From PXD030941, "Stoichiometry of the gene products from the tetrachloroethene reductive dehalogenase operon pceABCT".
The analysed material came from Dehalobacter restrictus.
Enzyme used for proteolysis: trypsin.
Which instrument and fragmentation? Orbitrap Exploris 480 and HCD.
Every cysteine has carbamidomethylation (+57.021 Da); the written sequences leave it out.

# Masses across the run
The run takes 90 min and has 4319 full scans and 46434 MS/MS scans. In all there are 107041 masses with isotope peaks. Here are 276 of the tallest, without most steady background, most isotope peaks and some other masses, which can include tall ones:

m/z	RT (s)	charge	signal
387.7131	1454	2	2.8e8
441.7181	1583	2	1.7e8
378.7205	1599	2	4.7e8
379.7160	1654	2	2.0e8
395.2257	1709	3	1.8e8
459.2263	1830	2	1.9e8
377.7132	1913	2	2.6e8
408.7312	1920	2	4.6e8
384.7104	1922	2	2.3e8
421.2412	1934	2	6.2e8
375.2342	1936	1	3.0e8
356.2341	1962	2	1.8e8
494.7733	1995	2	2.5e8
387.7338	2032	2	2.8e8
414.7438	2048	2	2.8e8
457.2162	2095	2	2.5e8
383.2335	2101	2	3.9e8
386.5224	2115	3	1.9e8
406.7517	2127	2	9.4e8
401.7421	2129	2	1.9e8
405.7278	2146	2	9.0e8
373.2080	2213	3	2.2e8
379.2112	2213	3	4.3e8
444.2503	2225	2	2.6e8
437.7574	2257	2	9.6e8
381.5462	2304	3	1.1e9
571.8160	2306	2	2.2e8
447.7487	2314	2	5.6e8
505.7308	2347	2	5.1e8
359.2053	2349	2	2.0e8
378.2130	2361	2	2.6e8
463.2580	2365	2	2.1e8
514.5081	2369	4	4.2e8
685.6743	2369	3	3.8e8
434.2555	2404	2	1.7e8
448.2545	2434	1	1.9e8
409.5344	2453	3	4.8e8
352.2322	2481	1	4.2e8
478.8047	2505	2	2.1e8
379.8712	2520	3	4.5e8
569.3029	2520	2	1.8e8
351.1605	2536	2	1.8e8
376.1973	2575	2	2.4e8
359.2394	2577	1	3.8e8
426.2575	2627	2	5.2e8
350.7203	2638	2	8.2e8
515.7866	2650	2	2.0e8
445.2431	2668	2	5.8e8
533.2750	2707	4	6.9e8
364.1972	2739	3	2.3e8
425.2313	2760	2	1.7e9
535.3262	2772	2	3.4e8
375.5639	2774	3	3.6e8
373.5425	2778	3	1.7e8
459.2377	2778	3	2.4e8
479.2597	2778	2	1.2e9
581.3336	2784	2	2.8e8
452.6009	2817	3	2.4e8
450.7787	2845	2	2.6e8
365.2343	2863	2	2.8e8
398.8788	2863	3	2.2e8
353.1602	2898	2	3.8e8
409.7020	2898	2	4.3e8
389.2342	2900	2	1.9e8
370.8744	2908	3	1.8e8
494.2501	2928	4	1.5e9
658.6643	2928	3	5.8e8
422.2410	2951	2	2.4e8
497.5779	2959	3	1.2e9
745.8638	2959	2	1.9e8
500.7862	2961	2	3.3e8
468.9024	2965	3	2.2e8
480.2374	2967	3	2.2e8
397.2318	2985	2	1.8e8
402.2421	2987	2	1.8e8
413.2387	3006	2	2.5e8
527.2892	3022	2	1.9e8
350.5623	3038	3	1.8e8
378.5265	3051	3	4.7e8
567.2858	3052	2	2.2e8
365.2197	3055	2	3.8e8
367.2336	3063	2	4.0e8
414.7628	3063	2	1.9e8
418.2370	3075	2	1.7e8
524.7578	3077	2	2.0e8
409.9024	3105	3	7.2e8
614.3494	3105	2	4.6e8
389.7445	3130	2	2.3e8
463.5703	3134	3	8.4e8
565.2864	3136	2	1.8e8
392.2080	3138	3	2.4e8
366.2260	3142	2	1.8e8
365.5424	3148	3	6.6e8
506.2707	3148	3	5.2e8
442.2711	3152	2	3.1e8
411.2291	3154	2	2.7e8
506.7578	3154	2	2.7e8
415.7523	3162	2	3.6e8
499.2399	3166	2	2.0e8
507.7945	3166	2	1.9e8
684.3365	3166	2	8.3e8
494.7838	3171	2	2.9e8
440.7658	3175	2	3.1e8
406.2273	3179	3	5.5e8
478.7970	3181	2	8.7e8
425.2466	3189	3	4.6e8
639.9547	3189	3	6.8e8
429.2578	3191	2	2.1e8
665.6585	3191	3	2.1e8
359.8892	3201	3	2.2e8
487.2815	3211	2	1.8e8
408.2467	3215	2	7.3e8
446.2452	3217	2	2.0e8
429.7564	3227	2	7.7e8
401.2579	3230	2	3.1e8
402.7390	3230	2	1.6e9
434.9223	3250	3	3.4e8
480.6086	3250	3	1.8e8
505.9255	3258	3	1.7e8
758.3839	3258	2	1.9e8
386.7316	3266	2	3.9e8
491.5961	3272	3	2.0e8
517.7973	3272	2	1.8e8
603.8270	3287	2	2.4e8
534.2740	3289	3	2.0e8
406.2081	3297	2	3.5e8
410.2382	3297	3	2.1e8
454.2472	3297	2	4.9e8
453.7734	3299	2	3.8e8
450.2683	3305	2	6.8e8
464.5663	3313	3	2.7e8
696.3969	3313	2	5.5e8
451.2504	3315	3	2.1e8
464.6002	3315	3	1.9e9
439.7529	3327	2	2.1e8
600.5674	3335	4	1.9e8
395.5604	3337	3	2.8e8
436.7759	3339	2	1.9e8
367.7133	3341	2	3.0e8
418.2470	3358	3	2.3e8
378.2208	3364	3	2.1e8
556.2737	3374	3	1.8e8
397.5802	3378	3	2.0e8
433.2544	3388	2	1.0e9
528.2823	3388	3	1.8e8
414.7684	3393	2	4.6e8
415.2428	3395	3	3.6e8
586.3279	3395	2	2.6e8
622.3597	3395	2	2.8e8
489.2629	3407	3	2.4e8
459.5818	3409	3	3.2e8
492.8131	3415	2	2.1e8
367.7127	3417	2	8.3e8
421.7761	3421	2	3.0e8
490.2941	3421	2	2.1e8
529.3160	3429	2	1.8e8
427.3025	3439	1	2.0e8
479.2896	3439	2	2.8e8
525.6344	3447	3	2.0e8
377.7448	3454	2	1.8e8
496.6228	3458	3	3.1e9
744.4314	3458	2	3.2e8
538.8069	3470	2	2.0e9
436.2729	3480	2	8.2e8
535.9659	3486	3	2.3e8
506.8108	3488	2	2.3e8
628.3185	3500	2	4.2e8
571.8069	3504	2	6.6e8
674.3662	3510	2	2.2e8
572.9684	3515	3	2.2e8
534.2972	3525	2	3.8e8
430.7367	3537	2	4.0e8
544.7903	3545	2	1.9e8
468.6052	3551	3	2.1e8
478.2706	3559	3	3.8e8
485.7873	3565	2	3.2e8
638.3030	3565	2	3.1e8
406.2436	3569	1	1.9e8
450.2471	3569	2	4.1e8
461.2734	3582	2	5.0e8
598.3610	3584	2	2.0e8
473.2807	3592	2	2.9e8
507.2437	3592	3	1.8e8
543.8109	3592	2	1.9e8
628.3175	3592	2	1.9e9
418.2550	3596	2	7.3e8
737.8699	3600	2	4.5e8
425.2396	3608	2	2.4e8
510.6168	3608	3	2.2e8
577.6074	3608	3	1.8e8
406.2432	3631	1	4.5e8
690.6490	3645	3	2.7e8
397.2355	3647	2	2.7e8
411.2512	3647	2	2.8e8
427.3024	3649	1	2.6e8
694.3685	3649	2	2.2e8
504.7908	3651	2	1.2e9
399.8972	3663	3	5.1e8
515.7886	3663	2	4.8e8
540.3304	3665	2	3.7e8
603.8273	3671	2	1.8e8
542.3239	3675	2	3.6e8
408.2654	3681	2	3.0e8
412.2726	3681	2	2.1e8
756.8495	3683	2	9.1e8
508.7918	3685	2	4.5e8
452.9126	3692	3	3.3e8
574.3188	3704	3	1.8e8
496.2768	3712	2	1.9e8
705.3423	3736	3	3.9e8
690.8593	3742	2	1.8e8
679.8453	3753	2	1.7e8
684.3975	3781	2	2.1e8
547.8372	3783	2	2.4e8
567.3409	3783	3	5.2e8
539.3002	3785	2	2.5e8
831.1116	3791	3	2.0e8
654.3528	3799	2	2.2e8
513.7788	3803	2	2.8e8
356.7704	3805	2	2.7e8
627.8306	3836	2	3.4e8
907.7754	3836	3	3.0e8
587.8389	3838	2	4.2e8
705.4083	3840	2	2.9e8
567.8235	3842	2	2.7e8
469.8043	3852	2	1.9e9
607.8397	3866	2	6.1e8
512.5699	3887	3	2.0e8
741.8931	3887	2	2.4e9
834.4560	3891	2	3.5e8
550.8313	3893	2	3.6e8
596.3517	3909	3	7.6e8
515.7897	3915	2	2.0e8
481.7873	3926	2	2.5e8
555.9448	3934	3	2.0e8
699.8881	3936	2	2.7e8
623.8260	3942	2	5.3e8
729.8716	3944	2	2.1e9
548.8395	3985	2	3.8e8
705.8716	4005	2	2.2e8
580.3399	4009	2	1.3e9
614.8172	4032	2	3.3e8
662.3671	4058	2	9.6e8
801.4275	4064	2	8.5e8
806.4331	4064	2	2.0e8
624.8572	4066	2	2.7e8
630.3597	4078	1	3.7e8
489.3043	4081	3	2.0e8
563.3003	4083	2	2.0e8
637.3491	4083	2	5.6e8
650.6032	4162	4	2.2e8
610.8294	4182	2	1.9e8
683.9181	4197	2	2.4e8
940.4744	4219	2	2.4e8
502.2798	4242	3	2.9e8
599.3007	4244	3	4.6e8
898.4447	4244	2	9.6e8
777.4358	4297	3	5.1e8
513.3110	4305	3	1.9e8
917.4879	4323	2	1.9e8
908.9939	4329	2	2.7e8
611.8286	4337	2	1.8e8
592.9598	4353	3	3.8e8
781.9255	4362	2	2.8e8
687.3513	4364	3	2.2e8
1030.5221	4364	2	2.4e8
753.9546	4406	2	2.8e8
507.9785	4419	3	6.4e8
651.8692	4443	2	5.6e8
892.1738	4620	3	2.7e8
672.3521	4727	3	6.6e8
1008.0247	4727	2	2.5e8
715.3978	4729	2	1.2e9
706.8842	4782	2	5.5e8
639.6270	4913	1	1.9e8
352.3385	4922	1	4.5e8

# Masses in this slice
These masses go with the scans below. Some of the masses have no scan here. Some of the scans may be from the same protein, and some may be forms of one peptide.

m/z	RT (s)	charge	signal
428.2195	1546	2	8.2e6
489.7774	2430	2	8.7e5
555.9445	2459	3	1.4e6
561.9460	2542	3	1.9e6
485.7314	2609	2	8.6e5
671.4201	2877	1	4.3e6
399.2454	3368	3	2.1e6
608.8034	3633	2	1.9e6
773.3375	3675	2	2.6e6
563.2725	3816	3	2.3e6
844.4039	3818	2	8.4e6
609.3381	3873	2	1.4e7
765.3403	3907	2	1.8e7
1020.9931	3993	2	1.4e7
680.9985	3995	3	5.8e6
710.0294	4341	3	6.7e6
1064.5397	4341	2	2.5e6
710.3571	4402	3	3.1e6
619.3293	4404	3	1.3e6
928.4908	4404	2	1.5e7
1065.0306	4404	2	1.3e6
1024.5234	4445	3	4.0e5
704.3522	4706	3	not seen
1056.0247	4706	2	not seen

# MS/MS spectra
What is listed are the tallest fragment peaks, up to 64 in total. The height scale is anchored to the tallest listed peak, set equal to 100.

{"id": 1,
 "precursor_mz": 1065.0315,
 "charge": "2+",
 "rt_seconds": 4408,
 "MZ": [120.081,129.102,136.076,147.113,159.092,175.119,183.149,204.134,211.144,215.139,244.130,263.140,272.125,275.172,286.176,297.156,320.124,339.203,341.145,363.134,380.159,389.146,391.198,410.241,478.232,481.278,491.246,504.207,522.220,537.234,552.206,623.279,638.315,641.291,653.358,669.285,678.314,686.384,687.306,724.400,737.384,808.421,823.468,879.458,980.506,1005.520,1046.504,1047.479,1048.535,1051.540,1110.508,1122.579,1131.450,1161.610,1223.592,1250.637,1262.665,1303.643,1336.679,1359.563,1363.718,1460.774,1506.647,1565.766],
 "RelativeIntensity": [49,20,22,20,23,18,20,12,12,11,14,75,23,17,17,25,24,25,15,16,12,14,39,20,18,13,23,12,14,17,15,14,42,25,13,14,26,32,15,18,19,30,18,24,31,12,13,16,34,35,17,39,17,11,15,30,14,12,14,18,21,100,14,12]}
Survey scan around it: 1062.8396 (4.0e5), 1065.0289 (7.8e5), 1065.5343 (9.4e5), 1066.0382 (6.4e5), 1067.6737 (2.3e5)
Possible peptides: {"FN[Deamidated]GVSYPIQAATAAVFSEAGK": 0.98}
Assigned peaks: y15 1460.774; immonium F 120.081; y6 638.315; y12 1122.579; y11 1051.540; y10 980.506; y8 808.421; y13 1250.637; a6 641.291; internal PIQ 339.203; y9 879.458; b3 320.124; y5 491.246; internal N[Deamidated]GV 272.125; immonium Y 136.076; y14 1363.718; y1 147.113; internal PIQA 410.241; y1-H2O 129.102; y7 737.384; y3 275.172; b6 669.285; internal GVS 244.130; internal PIQAA 481.278; y2 204.134; b13-H2O 1303.643

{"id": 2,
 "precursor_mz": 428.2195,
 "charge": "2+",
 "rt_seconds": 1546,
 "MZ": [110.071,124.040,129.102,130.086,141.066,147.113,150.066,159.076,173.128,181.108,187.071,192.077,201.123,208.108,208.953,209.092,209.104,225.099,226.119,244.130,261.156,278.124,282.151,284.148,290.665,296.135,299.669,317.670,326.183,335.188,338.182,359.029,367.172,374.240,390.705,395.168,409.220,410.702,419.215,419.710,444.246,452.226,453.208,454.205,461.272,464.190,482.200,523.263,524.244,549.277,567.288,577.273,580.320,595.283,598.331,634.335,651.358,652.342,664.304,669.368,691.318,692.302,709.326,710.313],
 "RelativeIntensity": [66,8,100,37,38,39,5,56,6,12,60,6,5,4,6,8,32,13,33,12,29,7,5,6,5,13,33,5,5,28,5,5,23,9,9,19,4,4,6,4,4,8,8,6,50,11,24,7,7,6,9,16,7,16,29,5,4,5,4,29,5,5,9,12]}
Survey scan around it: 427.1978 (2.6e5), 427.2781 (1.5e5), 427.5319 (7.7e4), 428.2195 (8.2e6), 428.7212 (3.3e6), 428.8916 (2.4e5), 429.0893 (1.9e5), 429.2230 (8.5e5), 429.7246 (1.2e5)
Possible peptides: {"GEAHSLNK": 0.99}
Assigned peaks: y1-H2O 129.102; immonium H 110.071; b2 187.071; a2 159.076; y4 461.272; y1 147.113; y1-NH3 130.086; y5(2+) 299.669; internal AH 209.104; y6 669.368; y2 261.156; y5 598.331; y6(2+) 335.188; b5 482.200; a4 367.172; b4 395.168; b6 595.283; b6-H2O 577.273; internal HS 225.099; internal AHS 296.135; y2-NH3 244.130; internal AH-CO 181.108; b5-H2O 464.190; y7-H2O(2+) 390.705; a6 567.288; b7 709.326; y3 374.240; internal HSLN 452.226; internal AHS-H2O 278.124; y5-H2O 580.320; a5 454.205; internal SL-CO 173.128; prec-H2O(2+) 419.215; y6-H2O(2+) 326.183; internal HSL 338.182; internal SL 201.123; y5-H2O(2+) 290.665; b7-NH3 692.302; y6-NH3 652.342; b7-H2O 691.318; internal AHSL 409.220; prec-NH3(2+) 419.710; y4-NH3 444.246; y6-H2O 651.358

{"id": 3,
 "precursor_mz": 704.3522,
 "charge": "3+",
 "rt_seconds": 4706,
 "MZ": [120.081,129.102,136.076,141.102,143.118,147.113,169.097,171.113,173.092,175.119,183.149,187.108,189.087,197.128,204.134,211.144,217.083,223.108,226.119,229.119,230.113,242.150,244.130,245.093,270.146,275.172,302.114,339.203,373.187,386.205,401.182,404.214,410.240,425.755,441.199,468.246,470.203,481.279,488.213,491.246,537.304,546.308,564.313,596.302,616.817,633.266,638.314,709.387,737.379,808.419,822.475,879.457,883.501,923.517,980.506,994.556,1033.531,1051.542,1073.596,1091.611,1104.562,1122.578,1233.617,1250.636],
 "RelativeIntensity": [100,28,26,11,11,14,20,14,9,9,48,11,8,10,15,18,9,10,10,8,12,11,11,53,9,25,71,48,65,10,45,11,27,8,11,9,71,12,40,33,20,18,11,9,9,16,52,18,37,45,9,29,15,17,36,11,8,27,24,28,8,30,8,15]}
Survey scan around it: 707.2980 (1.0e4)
Against scan 1, this peptide measures about 18.01 Da lighter. Recurring here: that scan's y6, y7, y8, y9, y10, y11, y12 and y13. Moved by the same mass: that scan's b3 to 302.114.
Possible peptides: {"FN[Ammonia-loss]GVSYPIQAATAAVFSEAGK": 0.75}
Assigned peaks: immonium F 120.081; b3 302.114; b5-H2O 470.203; a4 373.187; b2 245.093; y6 638.314; internal PIQ 339.203; internal PI-CO 183.149; y8 808.419; b4 401.182; b5 488.213; y7 737.379; y10 980.506; y5 491.246; y12 1122.578; y9 879.457; y1-H2O 129.102; internal PIQA 410.240; y11 1051.542; immonium Y 136.076; y3 275.172; internal PI 211.144; b6-H2O 633.266; y13 1250.636; y2 204.134; y1 147.113; internal AV 171.113; internal PIQAA 481.279; internal GVS 244.130; internal AV-CO 143.118; y4 404.214; internal IQ 242.150; y2-NH3 187.108; internal GVS-H2O 226.119; y4-H2O 386.205; internal SE 217.083; y13-H2O(2+) 616.817; internal AT 173.092; y13-NH3 1233.617; y11-H2O 1033.531; internal SE-CO 189.087; y12-H2O 1104.562

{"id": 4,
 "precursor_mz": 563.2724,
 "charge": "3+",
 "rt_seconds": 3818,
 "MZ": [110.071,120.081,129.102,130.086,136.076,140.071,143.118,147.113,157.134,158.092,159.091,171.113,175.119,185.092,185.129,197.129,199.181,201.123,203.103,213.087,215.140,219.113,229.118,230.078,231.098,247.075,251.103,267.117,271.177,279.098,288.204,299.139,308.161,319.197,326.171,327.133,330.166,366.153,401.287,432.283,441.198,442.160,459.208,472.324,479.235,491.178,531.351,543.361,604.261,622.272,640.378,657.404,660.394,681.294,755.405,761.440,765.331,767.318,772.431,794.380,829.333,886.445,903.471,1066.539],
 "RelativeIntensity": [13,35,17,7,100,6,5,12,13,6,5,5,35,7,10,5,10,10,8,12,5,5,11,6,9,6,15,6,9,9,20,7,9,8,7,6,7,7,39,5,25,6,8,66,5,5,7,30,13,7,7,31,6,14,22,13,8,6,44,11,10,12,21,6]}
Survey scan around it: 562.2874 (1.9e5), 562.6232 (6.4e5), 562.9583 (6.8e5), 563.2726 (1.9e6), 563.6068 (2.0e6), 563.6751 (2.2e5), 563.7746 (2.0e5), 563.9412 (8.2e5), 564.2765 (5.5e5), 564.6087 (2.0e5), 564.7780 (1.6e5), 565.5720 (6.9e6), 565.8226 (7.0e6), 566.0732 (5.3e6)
Possible peptides: {"ETIDYYMDNAAIIR": 0.99}
Assigned peaks: immonium Y 136.076; y4 472.324; y7 772.431; y3 401.287; y1 175.119; y6 657.404; y5 543.361; b4-H2O 441.198; y7-NH3 755.405; y8 903.471; y2 288.204; internal DY-CO 251.103; b5-H2O 604.261; internal AI-CO 157.134; b2-H2O 213.087; y8-NH3 886.445; internal ID 229.118; internal AI 185.129; internal ID-CO 201.123; internal DY 279.098; b2 231.098; y2-NH3 271.177; b4 459.208; a2 203.103; internal YY-CO 299.139; b3-H2O 326.171; b5 622.272; y6-NH3 640.378; internal TID 330.166; y1-NH3 158.092; b6-H2O 767.318; internal DYY 442.160; internal DN 230.078; y9 1066.539; internal MD 247.075; internal YY 327.133; internal TI 215.140; internal TI-H2O 197.129
Looks chimeric with: NNHISDIMTEVITAK (3+), giving y1 147.113; y3 319.197; b3 366.153; y4 432.283; b4 479.235; y5 531.351; y6 660.394; b6 681.294; y7 761.440; b7 794.380

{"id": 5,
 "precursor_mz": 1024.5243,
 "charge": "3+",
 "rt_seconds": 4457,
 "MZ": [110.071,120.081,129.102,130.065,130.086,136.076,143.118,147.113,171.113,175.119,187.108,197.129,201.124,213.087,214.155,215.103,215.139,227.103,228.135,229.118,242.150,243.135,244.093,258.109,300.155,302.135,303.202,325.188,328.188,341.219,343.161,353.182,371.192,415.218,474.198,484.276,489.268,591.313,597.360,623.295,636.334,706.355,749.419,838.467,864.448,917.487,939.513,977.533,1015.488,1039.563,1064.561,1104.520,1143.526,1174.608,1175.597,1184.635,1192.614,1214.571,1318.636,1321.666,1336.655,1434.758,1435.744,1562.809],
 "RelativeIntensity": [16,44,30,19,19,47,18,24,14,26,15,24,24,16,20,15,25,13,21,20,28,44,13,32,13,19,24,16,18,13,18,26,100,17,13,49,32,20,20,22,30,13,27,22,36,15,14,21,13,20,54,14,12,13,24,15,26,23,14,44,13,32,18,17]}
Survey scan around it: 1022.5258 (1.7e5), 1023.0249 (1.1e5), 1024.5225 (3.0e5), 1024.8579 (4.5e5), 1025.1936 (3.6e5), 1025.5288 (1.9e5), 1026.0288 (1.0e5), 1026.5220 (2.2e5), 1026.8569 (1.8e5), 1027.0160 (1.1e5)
Possible peptides: {"LEQIINDLDQNNVQLEQSLDLFGEGVK": 0.99}
Assigned peaks: b3 371.192; y10 1064.561; b4 484.276; y12 1321.666; immonium F 120.081; b2 243.135; y8 864.448; internal EQ 258.109; y5 489.268; y13 1434.758; y1-H2O 129.102; y6 636.334; internal QI 242.150; y7 749.419; y11 1192.614; b3-H2O 353.182; a2 215.139; y11-NH3 1175.597; y3 303.202; internal SL 201.124; y1 147.113; y9 977.533; internal IN 228.135; b5 597.360; internal DL 229.118; internal QI-CO 214.155; y1-NH3 130.086; internal IND 343.161; y4-NH3 415.218; y14 1562.809; b8 939.513; y11-H2O 1174.608; internal IIN 341.219; internal DQ 244.093

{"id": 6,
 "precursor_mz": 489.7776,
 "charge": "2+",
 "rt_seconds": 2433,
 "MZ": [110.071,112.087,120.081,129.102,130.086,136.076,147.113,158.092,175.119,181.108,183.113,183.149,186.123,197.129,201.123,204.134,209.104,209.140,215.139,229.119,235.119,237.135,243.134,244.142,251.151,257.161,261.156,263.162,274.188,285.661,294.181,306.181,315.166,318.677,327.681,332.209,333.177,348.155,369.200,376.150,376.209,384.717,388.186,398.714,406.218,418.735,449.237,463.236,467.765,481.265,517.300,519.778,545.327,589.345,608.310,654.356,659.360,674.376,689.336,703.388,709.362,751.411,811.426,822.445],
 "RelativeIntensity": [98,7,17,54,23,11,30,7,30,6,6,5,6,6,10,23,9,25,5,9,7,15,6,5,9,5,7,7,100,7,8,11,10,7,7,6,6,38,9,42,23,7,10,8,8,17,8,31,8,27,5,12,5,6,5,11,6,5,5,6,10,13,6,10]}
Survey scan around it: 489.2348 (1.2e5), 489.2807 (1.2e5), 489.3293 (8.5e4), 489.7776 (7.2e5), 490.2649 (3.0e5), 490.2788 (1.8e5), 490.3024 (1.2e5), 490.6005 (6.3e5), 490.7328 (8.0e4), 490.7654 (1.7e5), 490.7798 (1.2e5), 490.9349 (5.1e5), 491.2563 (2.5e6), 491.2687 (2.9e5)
Possible peptides: {"RLTAFNTR": 0.90}
Assigned peaks: y1 175.119; prec-NH3(2+) 481.265; immonium F 120.081; y7 822.445; y6 709.362; immonium R-NH3 112.087; y1-NH3 158.092; b6 703.388; b5 589.345; y5 608.310

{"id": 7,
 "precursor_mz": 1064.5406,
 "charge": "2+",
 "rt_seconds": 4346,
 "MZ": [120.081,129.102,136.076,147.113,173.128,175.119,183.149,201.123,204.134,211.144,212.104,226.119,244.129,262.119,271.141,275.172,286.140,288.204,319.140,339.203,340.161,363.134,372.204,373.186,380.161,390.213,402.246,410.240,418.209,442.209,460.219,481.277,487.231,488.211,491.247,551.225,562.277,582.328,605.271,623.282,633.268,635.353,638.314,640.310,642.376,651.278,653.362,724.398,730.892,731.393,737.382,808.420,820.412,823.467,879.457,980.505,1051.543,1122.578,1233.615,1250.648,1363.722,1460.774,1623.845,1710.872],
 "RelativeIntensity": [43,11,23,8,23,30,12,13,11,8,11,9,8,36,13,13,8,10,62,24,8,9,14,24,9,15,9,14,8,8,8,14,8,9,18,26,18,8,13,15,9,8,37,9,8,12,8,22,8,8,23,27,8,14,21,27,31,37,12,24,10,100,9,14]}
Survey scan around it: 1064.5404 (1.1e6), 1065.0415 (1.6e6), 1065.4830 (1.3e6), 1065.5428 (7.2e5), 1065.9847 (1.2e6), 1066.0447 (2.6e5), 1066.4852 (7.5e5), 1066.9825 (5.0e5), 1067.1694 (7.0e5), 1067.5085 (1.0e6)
Against scan 1, the neutral mass is about 0.98 Da lighter. Shared peaks include scan 1's y8, y9, y10, y11, y12, y13, y14 and y15. Shifted by that mass: scan 1's b3 to 319.140.
Possible peptides: {"FNGVSYPIQAATAAVFSEAGK": 0.99}
Assigned peaks: y15 1460.774; b3 319.140; immonium F 120.081; y6 638.314; y12 1122.578; b2 262.119; y11 1051.543; y8 808.420; y10 980.505; internal PIQ 339.203; y13 1250.648; immonium Y 136.076; y7 737.382; y9 879.457; y5 491.247; a4 390.213; internal PIQA 410.240; y17 1710.872; internal PIQAA 481.277; internal NGV 271.141; y3 275.172; internal PI-CO 183.149; y13-NH3 1233.615; b6-NH3 651.278; y2 204.134; y1-H2O 129.102; y14 1363.722; y16 1623.845; internal GVS-H2O 226.119; b5-NH3 488.211; b4 418.209; y15(2+) M+1 731.393; internal PIQAAT 582.328; y1 147.113; internal PI 211.144; b5-H2O 487.231; internal GVS 244.129; y15(2+) 730.892

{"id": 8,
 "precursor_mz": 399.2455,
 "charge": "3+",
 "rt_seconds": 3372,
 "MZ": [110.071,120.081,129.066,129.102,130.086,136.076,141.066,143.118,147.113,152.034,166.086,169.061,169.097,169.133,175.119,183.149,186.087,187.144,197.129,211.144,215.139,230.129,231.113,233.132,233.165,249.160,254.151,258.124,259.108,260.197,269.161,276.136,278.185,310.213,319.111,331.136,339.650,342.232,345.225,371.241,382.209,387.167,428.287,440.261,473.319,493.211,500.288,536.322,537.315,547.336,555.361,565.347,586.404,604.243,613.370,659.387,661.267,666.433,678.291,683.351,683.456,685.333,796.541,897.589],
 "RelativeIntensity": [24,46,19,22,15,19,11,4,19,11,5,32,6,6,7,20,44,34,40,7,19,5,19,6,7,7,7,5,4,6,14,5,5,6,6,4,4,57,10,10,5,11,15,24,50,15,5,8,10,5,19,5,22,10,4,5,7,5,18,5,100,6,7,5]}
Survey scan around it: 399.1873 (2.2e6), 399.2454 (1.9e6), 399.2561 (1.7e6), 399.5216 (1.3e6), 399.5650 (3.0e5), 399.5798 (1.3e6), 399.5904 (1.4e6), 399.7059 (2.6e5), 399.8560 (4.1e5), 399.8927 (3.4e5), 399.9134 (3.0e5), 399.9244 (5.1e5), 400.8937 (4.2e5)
Possible peptides: {"QLLYIHPALK": 0.90}
Assigned peaks: immonium H 110.071; y1-H2O 129.102; immonium Y 136.076; y1 147.113; y4 428.287; y1-NH3 130.086; y2 260.197; b4-H2O 500.288; y5 565.347; b5-H2O 613.370

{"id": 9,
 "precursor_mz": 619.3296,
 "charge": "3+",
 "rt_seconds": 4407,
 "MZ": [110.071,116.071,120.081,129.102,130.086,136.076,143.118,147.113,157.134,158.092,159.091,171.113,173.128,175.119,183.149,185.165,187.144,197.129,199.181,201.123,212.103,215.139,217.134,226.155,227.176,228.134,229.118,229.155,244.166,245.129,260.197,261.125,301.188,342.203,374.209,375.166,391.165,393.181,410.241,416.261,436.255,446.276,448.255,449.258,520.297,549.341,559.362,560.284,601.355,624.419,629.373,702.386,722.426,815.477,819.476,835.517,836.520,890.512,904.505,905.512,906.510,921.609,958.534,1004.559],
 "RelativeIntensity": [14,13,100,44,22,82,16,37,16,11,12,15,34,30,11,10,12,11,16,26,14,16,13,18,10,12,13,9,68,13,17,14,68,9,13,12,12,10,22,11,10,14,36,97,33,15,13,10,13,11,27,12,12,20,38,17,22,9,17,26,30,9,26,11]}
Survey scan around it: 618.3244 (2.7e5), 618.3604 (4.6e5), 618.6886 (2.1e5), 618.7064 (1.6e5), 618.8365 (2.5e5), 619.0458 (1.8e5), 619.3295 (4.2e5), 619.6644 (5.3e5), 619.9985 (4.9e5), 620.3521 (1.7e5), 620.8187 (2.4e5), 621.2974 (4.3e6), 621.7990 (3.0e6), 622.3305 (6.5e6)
Possible peptides: {"AGYTVFGGVNAPYIWLK": 0.99}
Assigned peaks: immonium F 120.081; immonium Y 136.076; y1-H2O 129.102; y6 819.476; y1 147.113; y1-NH3 130.086; y6(2+) 410.241; y2 260.197; y3 446.276; internal PYI 374.209; y4 559.362; immonium W 159.091; b4-H2O 375.166; y5 722.426; y8 1004.559; internal PYIW 560.284; b4 393.181; y7 890.512

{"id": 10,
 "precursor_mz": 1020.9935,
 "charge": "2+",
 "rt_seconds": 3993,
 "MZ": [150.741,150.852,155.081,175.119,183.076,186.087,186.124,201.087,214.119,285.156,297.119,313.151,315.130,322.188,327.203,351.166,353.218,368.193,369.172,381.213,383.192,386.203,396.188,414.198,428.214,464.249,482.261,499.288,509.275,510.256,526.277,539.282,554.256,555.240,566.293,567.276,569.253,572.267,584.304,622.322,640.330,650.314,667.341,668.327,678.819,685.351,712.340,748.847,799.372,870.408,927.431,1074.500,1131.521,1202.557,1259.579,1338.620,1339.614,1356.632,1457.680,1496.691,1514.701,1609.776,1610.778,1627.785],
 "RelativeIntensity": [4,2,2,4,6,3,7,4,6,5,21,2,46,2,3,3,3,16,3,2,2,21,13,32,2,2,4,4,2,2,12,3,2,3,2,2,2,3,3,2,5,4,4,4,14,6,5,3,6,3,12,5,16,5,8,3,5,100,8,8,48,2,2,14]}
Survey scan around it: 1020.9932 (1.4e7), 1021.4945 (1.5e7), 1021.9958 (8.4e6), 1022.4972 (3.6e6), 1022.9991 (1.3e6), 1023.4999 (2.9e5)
Possible peptides: {"EANVIGTPGAGFGASGEGFFR": 0.99}
Assigned peaks: y14 1356.632; y16 1514.701; b3 315.130; b4 414.198; b3-H2O 297.119; a4 386.203; y11 1131.521; y17 1627.785; y14(2+) 678.819; b4-H2O 396.188; y4 526.277; y9 927.431; y13 1259.579; y15 1457.680; y16-H2O 1496.691; internal NV-CO 186.124; internal NV 214.119; b7 685.351; y7 799.372; b2-H2O 183.076; y10 1074.500; internal ANV 285.156; y12 1202.557; y14-NH3 1339.614; y6 712.340; b7-NH3 668.327; y1 175.119; b7-H2O 667.341; b2 201.087; y14-H2O 1338.620; internal AN 186.087; b6 584.304; y16-H2O(2+) 748.847; internal NVI 327.203; y8 870.408; y17-H2O M+1 1610.778; internal GTPG 313.151; b5-H2O 509.275; y17-H2O 1609.776; b5-NH3 510.256; y2 322.188; internal PG 155.081; b6-NH3 567.276; b6-H2O 566.293

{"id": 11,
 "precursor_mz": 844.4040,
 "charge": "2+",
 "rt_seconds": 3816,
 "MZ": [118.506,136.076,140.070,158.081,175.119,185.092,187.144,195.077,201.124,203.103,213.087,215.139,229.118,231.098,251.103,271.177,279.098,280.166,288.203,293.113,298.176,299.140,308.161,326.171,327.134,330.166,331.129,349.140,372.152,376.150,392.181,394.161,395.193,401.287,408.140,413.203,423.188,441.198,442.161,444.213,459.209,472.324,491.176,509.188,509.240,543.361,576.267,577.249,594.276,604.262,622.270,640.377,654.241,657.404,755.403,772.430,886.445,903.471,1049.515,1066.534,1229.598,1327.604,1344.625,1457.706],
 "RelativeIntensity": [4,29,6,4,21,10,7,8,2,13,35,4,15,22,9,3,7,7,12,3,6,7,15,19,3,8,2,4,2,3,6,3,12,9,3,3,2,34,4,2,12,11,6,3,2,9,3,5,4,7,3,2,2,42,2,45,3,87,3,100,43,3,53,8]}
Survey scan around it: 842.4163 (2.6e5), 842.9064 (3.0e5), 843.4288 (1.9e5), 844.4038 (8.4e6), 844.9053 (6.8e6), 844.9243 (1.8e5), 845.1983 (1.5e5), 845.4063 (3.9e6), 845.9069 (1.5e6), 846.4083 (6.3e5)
Same neutral mass as scan 4, in a different charge state and at about the same time. The peaks in common include scan 4's y2, y3, y4, y5, y6, y7, y8 and y9.
Possible peptides: {"ETIDYYMDNAAIIR": 0.99}
Assigned peaks: y9 1066.534; y8 903.471; y11 1344.625; y7 772.430; y10 1229.598; y6 657.404; b2-H2O 213.087; b4-H2O 441.198; immonium Y 136.076; b2 231.098; y1 175.119; b3-H2O 326.171; internal ID 229.118; a2 203.103; b4 459.209; y2 288.203; y4 472.324; y3 401.287; internal DY-CO 251.103; y5 543.361; y12 1457.706; internal TID 330.166; b5-H2O 604.262; internal DY 279.098; internal TI-CO 187.144; internal YY-CO 299.140; internal IDY 392.181; internal DYY 442.161; a5 594.276; internal TI 215.139; internal YY 327.134; y2-NH3 271.177; y9-NH3 1049.515; b5 622.270; y11-NH3 1327.604; y8-NH3 886.445; internal DNAA 372.152; y6-NH3 640.377; y7-NH3 755.403; internal ID-CO 201.124

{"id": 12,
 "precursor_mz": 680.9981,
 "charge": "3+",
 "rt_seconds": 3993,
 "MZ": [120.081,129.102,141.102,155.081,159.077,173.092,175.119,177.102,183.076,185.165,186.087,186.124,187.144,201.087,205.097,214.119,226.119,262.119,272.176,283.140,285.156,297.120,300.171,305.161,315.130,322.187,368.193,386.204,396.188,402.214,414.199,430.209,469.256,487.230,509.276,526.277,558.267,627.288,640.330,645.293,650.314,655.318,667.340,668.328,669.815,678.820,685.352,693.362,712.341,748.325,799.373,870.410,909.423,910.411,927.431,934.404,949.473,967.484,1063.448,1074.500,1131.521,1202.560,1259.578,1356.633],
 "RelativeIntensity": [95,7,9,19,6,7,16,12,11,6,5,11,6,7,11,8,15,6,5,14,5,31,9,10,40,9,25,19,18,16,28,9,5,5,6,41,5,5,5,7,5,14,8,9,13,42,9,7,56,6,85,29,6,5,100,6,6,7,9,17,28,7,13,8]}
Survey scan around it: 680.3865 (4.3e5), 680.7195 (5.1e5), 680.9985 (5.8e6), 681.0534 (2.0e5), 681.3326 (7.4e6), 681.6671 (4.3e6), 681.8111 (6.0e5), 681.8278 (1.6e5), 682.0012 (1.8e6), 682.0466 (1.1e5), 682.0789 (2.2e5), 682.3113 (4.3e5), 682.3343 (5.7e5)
The same neutral mass as scan 10, in a different charge state and at about the same time. The peaks in common include scan 10's y8, y9, y10, y11, y12, y13, y14 and y14(2+).
Possible peptides: {"EANVIGTPGAGFGASGEGFFR": 0.99}
Assigned peaks: y9 927.431; immonium F 120.081; y7 799.373; y6 712.341; y14(2+) 678.820; y4 526.277; b3 315.130; b3-H2O 297.120; y8 870.410; b4 414.199; y11 1131.521; internal PG 155.081; a4 386.204; b4-H2O 396.188; y10 1074.500; y1 175.119; internal PGA 226.119; y5 655.318; internal PGAG 283.140; y14-H2O(2+) 669.815; y13 1259.578; internal GF-CO 177.102; internal NV-CO 186.124; b2-H2O 183.076; internal GF 205.097; y2-NH3 305.161; y2 322.187; internal PGAGF 430.209; b7-NH3 668.328; b7 685.352; b7-H2O 667.340; internal NV 214.119; y14 1356.633; b2 201.087; a2 173.092; y12 1202.560; b11 967.484; y9-H2O 909.423; internal GFG 262.119; internal GT 159.077; b11-H2O 949.473; b5-H2O 509.276; internal AN 186.087; y3 469.256; y9-NH3 910.411; internal ANV 285.156; internal PGAGFG 487.230

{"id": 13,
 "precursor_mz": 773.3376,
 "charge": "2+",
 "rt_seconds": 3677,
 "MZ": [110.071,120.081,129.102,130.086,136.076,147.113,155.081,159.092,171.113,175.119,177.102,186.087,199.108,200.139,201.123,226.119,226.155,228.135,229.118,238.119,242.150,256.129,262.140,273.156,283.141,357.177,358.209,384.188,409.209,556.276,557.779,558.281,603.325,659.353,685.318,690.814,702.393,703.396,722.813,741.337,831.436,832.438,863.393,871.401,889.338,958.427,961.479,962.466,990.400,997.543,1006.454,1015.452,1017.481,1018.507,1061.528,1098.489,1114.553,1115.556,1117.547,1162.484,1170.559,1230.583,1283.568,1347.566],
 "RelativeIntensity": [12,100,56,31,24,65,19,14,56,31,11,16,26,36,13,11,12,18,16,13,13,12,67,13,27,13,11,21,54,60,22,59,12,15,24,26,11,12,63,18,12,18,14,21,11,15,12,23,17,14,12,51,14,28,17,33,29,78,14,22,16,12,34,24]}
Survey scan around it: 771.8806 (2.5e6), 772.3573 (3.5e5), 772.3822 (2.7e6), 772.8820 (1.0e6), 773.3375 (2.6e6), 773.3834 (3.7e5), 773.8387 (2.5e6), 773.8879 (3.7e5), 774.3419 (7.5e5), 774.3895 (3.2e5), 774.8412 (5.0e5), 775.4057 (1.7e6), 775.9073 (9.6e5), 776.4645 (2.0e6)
Possible peptides: {"TPGQM[Oxidation]GSWEFFDK": 0.99}
Assigned peaks: immonium F 120.081; y2 262.140; y1 147.113; y12(2+) 722.813; y4 556.276; a2 171.113; y1-H2O 129.102; y3 409.209; y8 1015.452; y11-CH4SO 1283.568; y9-CH4SO 1098.489; y1-NH3 130.086; internal PGQ 283.141; y12-CH4SO(2+) 690.814; b2 199.108; y5 685.318; y11 1347.566; y9 1162.484; y6 871.401; b4 384.188; internal PG 155.081; a3 228.135; prec-CH4SO(2+) 741.337; b9 990.400; internal GQ 186.087; y7 958.427; immonium W 159.092; b3-H2O 238.119; b3 256.129

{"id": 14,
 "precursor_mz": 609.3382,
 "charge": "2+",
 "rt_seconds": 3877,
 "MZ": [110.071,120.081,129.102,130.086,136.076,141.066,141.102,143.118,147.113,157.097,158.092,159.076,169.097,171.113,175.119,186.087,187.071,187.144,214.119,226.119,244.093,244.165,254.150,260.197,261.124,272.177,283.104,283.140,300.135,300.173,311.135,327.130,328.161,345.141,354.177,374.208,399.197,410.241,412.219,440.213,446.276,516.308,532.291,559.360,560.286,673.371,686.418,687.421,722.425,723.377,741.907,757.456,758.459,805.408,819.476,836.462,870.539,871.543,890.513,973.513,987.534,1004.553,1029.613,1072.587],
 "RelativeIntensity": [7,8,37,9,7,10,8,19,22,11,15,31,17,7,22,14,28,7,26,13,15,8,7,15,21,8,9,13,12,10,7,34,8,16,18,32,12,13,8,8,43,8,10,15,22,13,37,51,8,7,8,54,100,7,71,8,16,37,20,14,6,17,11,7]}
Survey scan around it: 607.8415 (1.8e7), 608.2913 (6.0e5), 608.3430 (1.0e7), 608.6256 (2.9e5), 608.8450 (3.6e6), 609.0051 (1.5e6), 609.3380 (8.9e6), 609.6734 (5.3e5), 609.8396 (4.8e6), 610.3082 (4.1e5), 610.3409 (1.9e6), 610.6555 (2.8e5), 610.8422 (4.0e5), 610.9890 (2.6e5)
Relative to scan 9, this peptide measures about 638.31 Da lighter. Recurring here: scan 9's y2, y3, y4, y5, y6, y6(2+), y7 and y8.
Possible peptides: {"GGVNAPYIWLK": 0.99}
Assigned peaks: y6 819.476; y3 446.276; y1-H2O 129.102; internal PYI 374.208; b3 214.119; internal PYIW 560.286; y1 147.113; y7 890.513; y8 1004.553; y2 260.197; y4 559.360; internal PYIWL 673.371; internal NAP 283.140; y6(2+) 410.241; b5 399.197; y1-NH3 130.086; y5 722.425; b4 328.161; b4-NH3 311.135; immonium Y 136.076; y8-NH3 987.534

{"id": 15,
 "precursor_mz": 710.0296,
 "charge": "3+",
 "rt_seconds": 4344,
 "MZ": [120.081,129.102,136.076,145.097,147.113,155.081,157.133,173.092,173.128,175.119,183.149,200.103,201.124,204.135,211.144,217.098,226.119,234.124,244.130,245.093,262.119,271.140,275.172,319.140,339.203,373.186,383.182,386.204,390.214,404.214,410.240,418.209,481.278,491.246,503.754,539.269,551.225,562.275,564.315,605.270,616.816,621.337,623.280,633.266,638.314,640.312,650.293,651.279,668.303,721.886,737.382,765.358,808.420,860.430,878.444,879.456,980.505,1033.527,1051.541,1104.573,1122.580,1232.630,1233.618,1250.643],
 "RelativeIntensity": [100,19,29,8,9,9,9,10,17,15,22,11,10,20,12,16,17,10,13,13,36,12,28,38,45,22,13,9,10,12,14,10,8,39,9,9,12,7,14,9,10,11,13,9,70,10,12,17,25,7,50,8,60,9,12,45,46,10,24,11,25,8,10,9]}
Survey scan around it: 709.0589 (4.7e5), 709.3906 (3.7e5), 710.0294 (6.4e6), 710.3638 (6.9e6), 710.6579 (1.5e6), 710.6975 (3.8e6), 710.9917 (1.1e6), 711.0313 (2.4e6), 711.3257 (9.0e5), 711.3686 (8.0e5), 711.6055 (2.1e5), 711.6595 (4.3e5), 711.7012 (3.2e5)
Same neutral mass as scan 7, at another charge and at about the same time. Shared peaks include that scan's y6, y7, y8, y9, y10, y11, y12 and y13.
Possible peptides: {"FNGVSYPIQAATAAVFSEAGK": 0.99}
Assigned peaks: immonium F 120.081; y6 638.314; y8 808.420; y7 737.382; y10 980.505; y9 879.456; internal PIQ 339.203; y5 491.246; b3 319.140; b2 262.119; immonium Y 136.076; y3 275.172; b6 668.303; y12 1122.580; y11 1051.541; internal PI-CO 183.149; y2 204.135; y1-H2O 129.102; internal GVS-H2O 226.119; b6-NH3 651.279; internal PIQA 410.240; internal GVS 244.130; b2-NH3 245.093; y4 404.214; b6-H2O 650.293; internal PI 211.144; internal NGV 271.140; b8 878.444; internal QA 200.103; y12-H2O 1104.573; a2 234.124; a6 640.312; b4 418.209; internal AT 173.092; y13-H2O(2+) 616.816; y13-NH3 1233.618; a4 390.214; y11-H2O 1033.527; y13 1250.643; y4-H2O 386.204; internal AT-H2O 155.081; b8-H2O 860.430; y1 147.113; b7 765.358; internal AT-CO 145.097; y13-H2O 1232.630; internal PIQAA 481.278; y15-H2O(2+) 721.886

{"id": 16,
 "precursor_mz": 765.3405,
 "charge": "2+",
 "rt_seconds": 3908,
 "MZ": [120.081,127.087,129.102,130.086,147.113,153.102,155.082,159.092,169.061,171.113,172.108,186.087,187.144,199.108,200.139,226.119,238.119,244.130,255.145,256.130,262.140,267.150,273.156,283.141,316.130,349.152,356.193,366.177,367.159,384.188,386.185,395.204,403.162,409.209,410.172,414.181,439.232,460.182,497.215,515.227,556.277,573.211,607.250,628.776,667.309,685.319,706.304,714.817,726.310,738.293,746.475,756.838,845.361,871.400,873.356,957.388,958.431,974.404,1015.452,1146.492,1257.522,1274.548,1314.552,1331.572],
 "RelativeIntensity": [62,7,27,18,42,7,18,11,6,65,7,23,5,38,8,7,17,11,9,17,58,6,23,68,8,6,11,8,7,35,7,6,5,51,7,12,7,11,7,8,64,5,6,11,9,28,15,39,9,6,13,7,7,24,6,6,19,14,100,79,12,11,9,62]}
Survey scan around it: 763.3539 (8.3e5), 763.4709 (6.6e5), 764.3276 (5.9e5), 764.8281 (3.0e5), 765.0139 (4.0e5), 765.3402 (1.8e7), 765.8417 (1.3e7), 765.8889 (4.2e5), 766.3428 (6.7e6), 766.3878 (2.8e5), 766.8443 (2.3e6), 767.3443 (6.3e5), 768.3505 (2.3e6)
Relative to scan 13, this peptide measures about 15.99 Da lighter. Shared peaks include scan 13's y1, y2, y3, y4, y5, y6, y7 and y8. Moved by the same mass, divided by the ion's charge: scan 13's b9 to 974.404, y9 to 1146.492, y11 to 1331.572, y12(2+) to 714.817.
Possible peptides: {"TPGQMGSWEFFDK": 0.99}
Assigned peaks: y8 1015.452; y9 1146.492; internal PGQ 283.141; a2 171.113; y4 556.277; immonium F 120.081; y11 1331.572; y2 262.140; y3 409.209; y1 147.113; y12(2+) 714.817; b2 199.108; b4 384.188; y5 685.319; y1-H2O 129.102; y6 871.400; internal GQ 186.087; y7 958.431; y1-NH3 130.086; internal PG 155.082; b3-H2O 238.119; b3 256.130; y12-NH3(2+) 706.304; b9 974.404; internal PGQM 414.181; y10-NH3 1257.522; immonium W 159.092; a4 356.193; y2-H2O 244.130; y10-H2O(2+) 628.776; internal GSWE 460.182; y10 1274.548; y11-NH3 1314.552; y5-H2O 667.309; internal WE 316.130; b4-H2O 366.177; b5 515.227; internal FFD 410.172; b5-H2O 497.215; b4-NH3 367.159; b8 845.361; internal PG-CO 127.087; internal SWE 403.162

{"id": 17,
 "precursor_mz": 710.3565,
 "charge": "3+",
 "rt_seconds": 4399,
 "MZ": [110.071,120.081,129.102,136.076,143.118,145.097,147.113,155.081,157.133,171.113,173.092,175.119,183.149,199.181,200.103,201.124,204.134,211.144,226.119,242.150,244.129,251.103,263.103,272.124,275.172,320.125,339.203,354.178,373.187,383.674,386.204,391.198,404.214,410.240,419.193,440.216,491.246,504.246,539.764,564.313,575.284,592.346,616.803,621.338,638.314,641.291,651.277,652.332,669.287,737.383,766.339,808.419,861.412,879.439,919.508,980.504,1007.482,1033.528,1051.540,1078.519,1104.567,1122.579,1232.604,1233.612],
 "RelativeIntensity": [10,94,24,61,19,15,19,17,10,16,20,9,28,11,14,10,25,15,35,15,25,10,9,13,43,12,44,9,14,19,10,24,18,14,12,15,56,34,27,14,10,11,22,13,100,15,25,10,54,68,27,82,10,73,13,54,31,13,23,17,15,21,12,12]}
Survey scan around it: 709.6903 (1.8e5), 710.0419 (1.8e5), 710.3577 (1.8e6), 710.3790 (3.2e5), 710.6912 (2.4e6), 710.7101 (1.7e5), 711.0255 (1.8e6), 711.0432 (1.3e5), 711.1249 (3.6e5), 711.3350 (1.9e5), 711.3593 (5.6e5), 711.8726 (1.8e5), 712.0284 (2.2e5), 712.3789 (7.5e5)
The same neutral mass as scan 1, at another charge and at about the same time. Shared peaks include that scan's y3, y5, y6, y7, y8, y10, y11 and y12.
Possible peptides: {"FN[Deamidated]GVSYPIQAATAAVFSEAGK": 0.98}
Assigned peaks: y6 638.314; immonium F 120.081; y8 808.419; y7 737.383; immonium Y 136.076; y5 491.246; y10 980.504; b6 669.287; internal PIQ 339.203; y3 275.172; internal GVS-H2O 226.119; b9 1007.482; internal PI-CO 183.149; b7 766.339; y2 204.134; internal GVS 244.129; b6-H2O 651.277; y1-H2O 129.102; a4 391.198; y11 1051.540; y12 1122.579; internal AT 173.092; y1 147.113; internal AV-CO 143.118; y4 404.214; internal AT-H2O 155.081; b10 1078.519; internal AV 171.113; internal PI 211.144; y12-H2O 1104.567; internal IQ 242.150; internal AT-CO 145.097; a6 641.291; internal QA 200.103; internal PIQA 410.240; internal N[Deamidated]GV 272.124; y11-H2O 1033.528; y13-NH3 1233.612; b12-H2O 1232.604; b4 419.193; b3 320.125; y4-H2O 386.204; internal SY 251.103; b8-H2O 861.412; b2 263.103

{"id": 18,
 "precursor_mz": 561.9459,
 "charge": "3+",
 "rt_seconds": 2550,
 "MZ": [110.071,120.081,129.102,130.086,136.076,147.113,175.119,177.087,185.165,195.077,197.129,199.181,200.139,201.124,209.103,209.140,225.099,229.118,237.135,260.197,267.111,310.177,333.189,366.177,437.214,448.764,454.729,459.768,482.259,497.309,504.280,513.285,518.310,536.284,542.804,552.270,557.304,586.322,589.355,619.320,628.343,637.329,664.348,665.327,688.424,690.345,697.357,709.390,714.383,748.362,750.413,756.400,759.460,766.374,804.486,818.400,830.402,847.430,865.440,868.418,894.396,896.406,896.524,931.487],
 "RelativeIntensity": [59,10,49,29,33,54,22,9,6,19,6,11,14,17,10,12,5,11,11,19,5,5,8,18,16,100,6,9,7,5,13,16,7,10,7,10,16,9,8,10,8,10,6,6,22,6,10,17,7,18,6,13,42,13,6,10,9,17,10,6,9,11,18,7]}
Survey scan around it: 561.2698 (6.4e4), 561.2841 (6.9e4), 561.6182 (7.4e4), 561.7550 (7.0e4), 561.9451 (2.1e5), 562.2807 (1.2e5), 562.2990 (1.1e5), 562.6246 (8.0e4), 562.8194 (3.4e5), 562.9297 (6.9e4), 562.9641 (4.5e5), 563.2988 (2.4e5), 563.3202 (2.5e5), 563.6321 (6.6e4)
Possible peptides: no peptide assigned
Seems to contain ions of: VEHAVETVIK (2+), giving y1 147.113; b2 229.118; y2 260.197; b3 366.177; b4 437.214; b5 536.284; y5 589.355; b6 665.327; y6 688.424; y7 759.460; b7 766.374; b8 865.440; y8 896.524

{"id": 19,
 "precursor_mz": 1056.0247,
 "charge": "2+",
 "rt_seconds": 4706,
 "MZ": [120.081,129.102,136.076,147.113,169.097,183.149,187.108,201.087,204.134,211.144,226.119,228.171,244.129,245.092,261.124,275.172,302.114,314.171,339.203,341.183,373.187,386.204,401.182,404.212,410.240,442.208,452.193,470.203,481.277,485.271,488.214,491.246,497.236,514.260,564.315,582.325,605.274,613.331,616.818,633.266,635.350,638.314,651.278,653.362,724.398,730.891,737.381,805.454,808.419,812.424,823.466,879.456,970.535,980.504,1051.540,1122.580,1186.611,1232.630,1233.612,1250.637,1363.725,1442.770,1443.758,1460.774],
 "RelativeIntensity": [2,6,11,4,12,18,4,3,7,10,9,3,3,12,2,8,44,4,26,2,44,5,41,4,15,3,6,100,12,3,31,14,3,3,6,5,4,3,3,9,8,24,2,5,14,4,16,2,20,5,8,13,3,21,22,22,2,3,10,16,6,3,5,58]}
Compared with scan 7, the neutral mass is about 17.03 Da lighter. Shared peaks include that scan's y9, y10, y11, y12, y13, y14, y15 and y15(2+). Moved by the same mass: that scan's b2 to 245.092, b3 to 302.114, b4 to 401.182.
Possible peptides: {"FN[Ammonia-loss]GVSYPIQAATAAVFSEAGK": 0.75}
Assigned peaks: b5-H2O 470.203; y15 1460.774; a4 373.187; b3 302.114; b4 401.182; b5 488.214; internal PIQ 339.203; y6 638.314; y11 1051.540; y12 1122.580; y10 980.504; y8 808.419; internal PI-CO 183.149; y13 1250.637; y7 737.381; internal PIQA 410.240; y5 491.246; y9 879.456; b2 245.092; internal PIQAA 481.277; immonium Y 136.076; internal PI 211.144; y13-NH3 1233.612; b6-H2O 633.266; internal GVS-H2O 226.119; y3 275.172; y2 204.134; y1-H2O 129.102; y14 1363.725; internal PIQAAT 582.325; y4-H2O 386.204; y16(2+) 812.424; y15-NH3 1443.758; y15(2+) 730.891; y4 404.212; y1 147.113; y2-NH3 187.108; internal EA 201.087; y13-H2O 1232.630; internal GVS 244.129; y15-H2O 1442.770; y13-H2O(2+) 616.818; immonium F 120.081; internal YP 261.124; b6 651.278

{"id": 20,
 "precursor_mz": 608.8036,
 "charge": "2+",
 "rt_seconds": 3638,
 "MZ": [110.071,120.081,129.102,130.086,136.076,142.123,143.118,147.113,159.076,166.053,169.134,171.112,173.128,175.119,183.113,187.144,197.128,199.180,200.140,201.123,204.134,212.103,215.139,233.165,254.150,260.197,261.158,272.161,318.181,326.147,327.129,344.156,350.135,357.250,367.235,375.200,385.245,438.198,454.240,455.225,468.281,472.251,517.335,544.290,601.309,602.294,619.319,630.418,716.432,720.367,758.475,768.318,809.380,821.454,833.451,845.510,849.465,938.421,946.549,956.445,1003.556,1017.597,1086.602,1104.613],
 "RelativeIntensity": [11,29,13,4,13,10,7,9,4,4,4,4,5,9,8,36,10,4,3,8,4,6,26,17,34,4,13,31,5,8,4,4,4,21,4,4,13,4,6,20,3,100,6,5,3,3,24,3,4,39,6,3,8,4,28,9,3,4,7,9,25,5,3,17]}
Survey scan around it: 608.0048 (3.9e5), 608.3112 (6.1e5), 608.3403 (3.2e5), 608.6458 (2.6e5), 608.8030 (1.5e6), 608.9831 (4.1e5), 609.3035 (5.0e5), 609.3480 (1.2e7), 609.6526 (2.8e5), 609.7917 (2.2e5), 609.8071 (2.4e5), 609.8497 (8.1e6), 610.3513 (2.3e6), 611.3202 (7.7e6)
Possible peptides: {"LFFSQQFDGK": 0.90}
Assigned peaks: immonium F 120.081; a2 233.165; b2 261.158; y1-H2O 129.102; y8 956.445; y1 147.113; y7 809.380; y1-NH3 130.086; y2 204.134
Looks chimeric with: ITGLITFPNNK (2+), giving b2 215.139; b3 272.161; y3 375.200; b4 385.245; y4 472.251; y5 619.319; y6 720.367; y7 833.451; y9 1003.556

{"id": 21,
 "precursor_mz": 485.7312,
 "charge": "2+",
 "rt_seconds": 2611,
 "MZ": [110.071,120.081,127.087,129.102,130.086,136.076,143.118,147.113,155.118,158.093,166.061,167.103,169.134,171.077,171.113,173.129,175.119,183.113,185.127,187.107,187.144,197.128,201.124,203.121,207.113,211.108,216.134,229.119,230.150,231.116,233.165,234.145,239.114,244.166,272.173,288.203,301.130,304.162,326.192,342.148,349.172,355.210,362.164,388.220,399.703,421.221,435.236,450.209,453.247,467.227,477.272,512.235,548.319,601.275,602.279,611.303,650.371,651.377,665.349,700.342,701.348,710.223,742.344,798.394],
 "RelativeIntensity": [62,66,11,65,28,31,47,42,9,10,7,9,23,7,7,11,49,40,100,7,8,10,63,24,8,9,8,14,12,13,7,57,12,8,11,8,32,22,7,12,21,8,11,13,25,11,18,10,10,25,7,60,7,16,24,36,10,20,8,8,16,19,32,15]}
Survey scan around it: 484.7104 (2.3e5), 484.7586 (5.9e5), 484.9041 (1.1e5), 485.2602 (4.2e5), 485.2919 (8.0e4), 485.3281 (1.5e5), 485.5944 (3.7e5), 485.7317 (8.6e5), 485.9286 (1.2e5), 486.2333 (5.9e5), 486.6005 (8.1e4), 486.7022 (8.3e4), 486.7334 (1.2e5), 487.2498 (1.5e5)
Possible peptides: {"EVMVYDSK": 0.98}
Assigned peaks: y1-H2O 129.102; a2 201.124; y4 512.235; y2 234.145; y1 147.113; y5 611.303; y6 742.344; immonium Y 136.076; y1-NH3 130.086; y3 349.172; b2 229.119; b3-H2O 342.148; b2-H2O 211.108; y2-H2O 216.134

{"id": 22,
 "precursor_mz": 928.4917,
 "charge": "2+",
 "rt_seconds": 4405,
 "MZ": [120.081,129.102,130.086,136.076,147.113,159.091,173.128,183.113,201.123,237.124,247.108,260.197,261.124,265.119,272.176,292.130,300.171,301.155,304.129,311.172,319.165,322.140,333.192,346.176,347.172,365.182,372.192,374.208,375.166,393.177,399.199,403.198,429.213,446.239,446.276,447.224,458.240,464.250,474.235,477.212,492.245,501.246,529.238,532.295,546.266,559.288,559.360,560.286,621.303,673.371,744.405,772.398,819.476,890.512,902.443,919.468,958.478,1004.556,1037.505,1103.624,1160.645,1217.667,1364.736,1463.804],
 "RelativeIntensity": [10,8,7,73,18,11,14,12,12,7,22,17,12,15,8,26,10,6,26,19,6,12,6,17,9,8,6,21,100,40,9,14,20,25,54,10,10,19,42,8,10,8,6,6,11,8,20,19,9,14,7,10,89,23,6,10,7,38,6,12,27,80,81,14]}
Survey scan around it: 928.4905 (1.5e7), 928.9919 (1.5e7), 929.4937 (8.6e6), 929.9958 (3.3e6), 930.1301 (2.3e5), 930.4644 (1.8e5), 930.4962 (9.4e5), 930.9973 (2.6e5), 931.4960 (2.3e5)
Same neutral mass as scan 9, at another charge and at about the same time. Shared peaks include that scan's b4, y1, y2, y3, y4, y6, y7 and y8.
Possible peptides: {"AGYTVFGGVNAPYIWLK": 0.99}
Assigned peaks: b4-H2O 375.166; y6 819.476; y12 1364.736; y11 1217.667; immonium Y 136.076; y3 446.276; b5-H2O 474.235; b4 393.177; y8 1004.556; y10 1160.645; b3 292.130; internal GYT-H2O 304.129; y7 890.512; internal YT-H2O 247.108; internal PYI 374.208; y4 559.360; a5 464.250; internal PYIW 560.286; y1 147.113; y2 260.197; internal YT 265.119; internal TV-CO 173.128; y13 1463.804; internal PYIWL 673.371; internal PY 261.124; internal TV 201.123; internal TV-H2O 183.113; internal GYT 322.140; y9 1103.624; immonium W 159.091; b5 492.245; immonium F 120.081; internal IW 300.171; b6-H2O 621.303; y1-H2O 129.102; a4 365.182; internal IW-CO 272.176; internal YT-CO 237.124; y1-NH3 130.086; b11 1037.505

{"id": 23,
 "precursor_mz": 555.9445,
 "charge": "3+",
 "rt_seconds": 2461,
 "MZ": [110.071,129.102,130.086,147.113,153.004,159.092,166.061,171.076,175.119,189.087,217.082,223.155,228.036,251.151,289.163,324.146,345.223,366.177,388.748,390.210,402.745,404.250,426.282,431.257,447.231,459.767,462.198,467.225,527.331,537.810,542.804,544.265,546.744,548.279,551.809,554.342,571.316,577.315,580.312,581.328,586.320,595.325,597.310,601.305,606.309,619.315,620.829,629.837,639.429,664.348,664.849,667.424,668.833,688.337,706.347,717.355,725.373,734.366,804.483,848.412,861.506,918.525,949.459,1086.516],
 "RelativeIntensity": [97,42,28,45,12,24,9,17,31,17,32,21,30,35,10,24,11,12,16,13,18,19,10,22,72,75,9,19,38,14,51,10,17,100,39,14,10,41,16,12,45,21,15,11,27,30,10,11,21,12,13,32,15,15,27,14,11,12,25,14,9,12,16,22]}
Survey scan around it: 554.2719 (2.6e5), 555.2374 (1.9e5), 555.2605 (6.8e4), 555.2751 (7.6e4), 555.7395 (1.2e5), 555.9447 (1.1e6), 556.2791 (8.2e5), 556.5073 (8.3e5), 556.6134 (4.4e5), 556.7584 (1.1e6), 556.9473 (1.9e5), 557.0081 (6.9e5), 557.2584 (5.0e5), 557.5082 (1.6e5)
Possible peptides: {"TDLHIHTNQSDGSLK": 0.99}
Assigned peaks: immonium H 110.071; y1 147.113; y1-H2O 129.102; b2 217.082; y1-NH3 130.086; y6 606.309; y10 1086.516; y4 404.250; b4 467.225; a2 189.087; b5 580.312; y9 949.459; y12(2+) 668.833; y8 848.412; internal DLH 366.177; y7 734.366; y13(2+) 725.373

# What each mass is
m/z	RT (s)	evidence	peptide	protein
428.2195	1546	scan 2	GEAHSLNK	dapL
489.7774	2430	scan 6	RLTAFNTR	dapL
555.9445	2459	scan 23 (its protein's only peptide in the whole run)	TDLHIHTNQSDGSLK	PHP domain-containing protein (A0A857DIP4) (rests on one peptide)
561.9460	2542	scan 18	not assigned	-
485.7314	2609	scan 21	EVMVYDSK	dapL
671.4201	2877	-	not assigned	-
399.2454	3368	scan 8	QLLYIHPALK	Uncharacterized protein (A0A857DJP9)
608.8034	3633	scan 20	LFFSQQFDGK	Uncharacterized protein (A0A857DJP9)
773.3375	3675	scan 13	TPGQM[Oxidation]GSWEFFDK	dapL
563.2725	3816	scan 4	ETIDYYMDNAAIIR	dapL
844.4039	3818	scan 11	ETIDYYMDNAAIIR	dapL
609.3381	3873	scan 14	GGVNAPYIWLK	dapL
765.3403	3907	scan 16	TPGQMGSWEFFDK	dapL
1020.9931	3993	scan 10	EANVIGTPGAGFGASGEGFFR	dapL
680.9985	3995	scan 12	EANVIGTPGAGFGASGEGFFR	dapL
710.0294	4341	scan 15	FNGVSYPIQAATAAVFSEAGK	dapL
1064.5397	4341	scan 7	FNGVSYPIQAATAAVFSEAGK	dapL
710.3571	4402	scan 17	FN[Deamidated]GVSYPIQAATAAVFSEAGK	dapL
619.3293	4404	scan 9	AGYTVFGGVNAPYIWLK	dapL
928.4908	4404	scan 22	AGYTVFGGVNAPYIWLK	dapL
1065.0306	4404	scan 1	FN[Deamidated]GVSYPIQAATAAVFSEAGK	dapL
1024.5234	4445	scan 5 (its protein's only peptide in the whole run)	LEQIINDLDQNNVQLEQSLDLFGEGVK	xseB (rests on one peptide)
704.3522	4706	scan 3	FN[Ammonia-loss]GVSYPIQAATAAVFSEAGK (uncertain)	dapL, if the peptide is right
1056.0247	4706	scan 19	FN[Ammonia-loss]GVSYPIQAATAAVFSEAGK (uncertain)	dapL, if the peptide is right

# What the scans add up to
- Scans 1, 2, 4, 6, 7, 9, 10, 11, 12, 13, 14, 15, 16, 17, 21 and 22: 9 peptides of LL-diaminopimelate aminotransferase (dapL, A0A857DJM9). These scans cover residues 267-282, 292-312, 317-330, 336-365 and 369-396 of its 411 residues. Scans 3 and 19 may belong here too.
- Scans 8 and 20: 2 peptides of Uncharacterized protein (GQ588_08795, A0A857DJP9). These scans cover residues 138-147 and 160-169 of its 177 residues.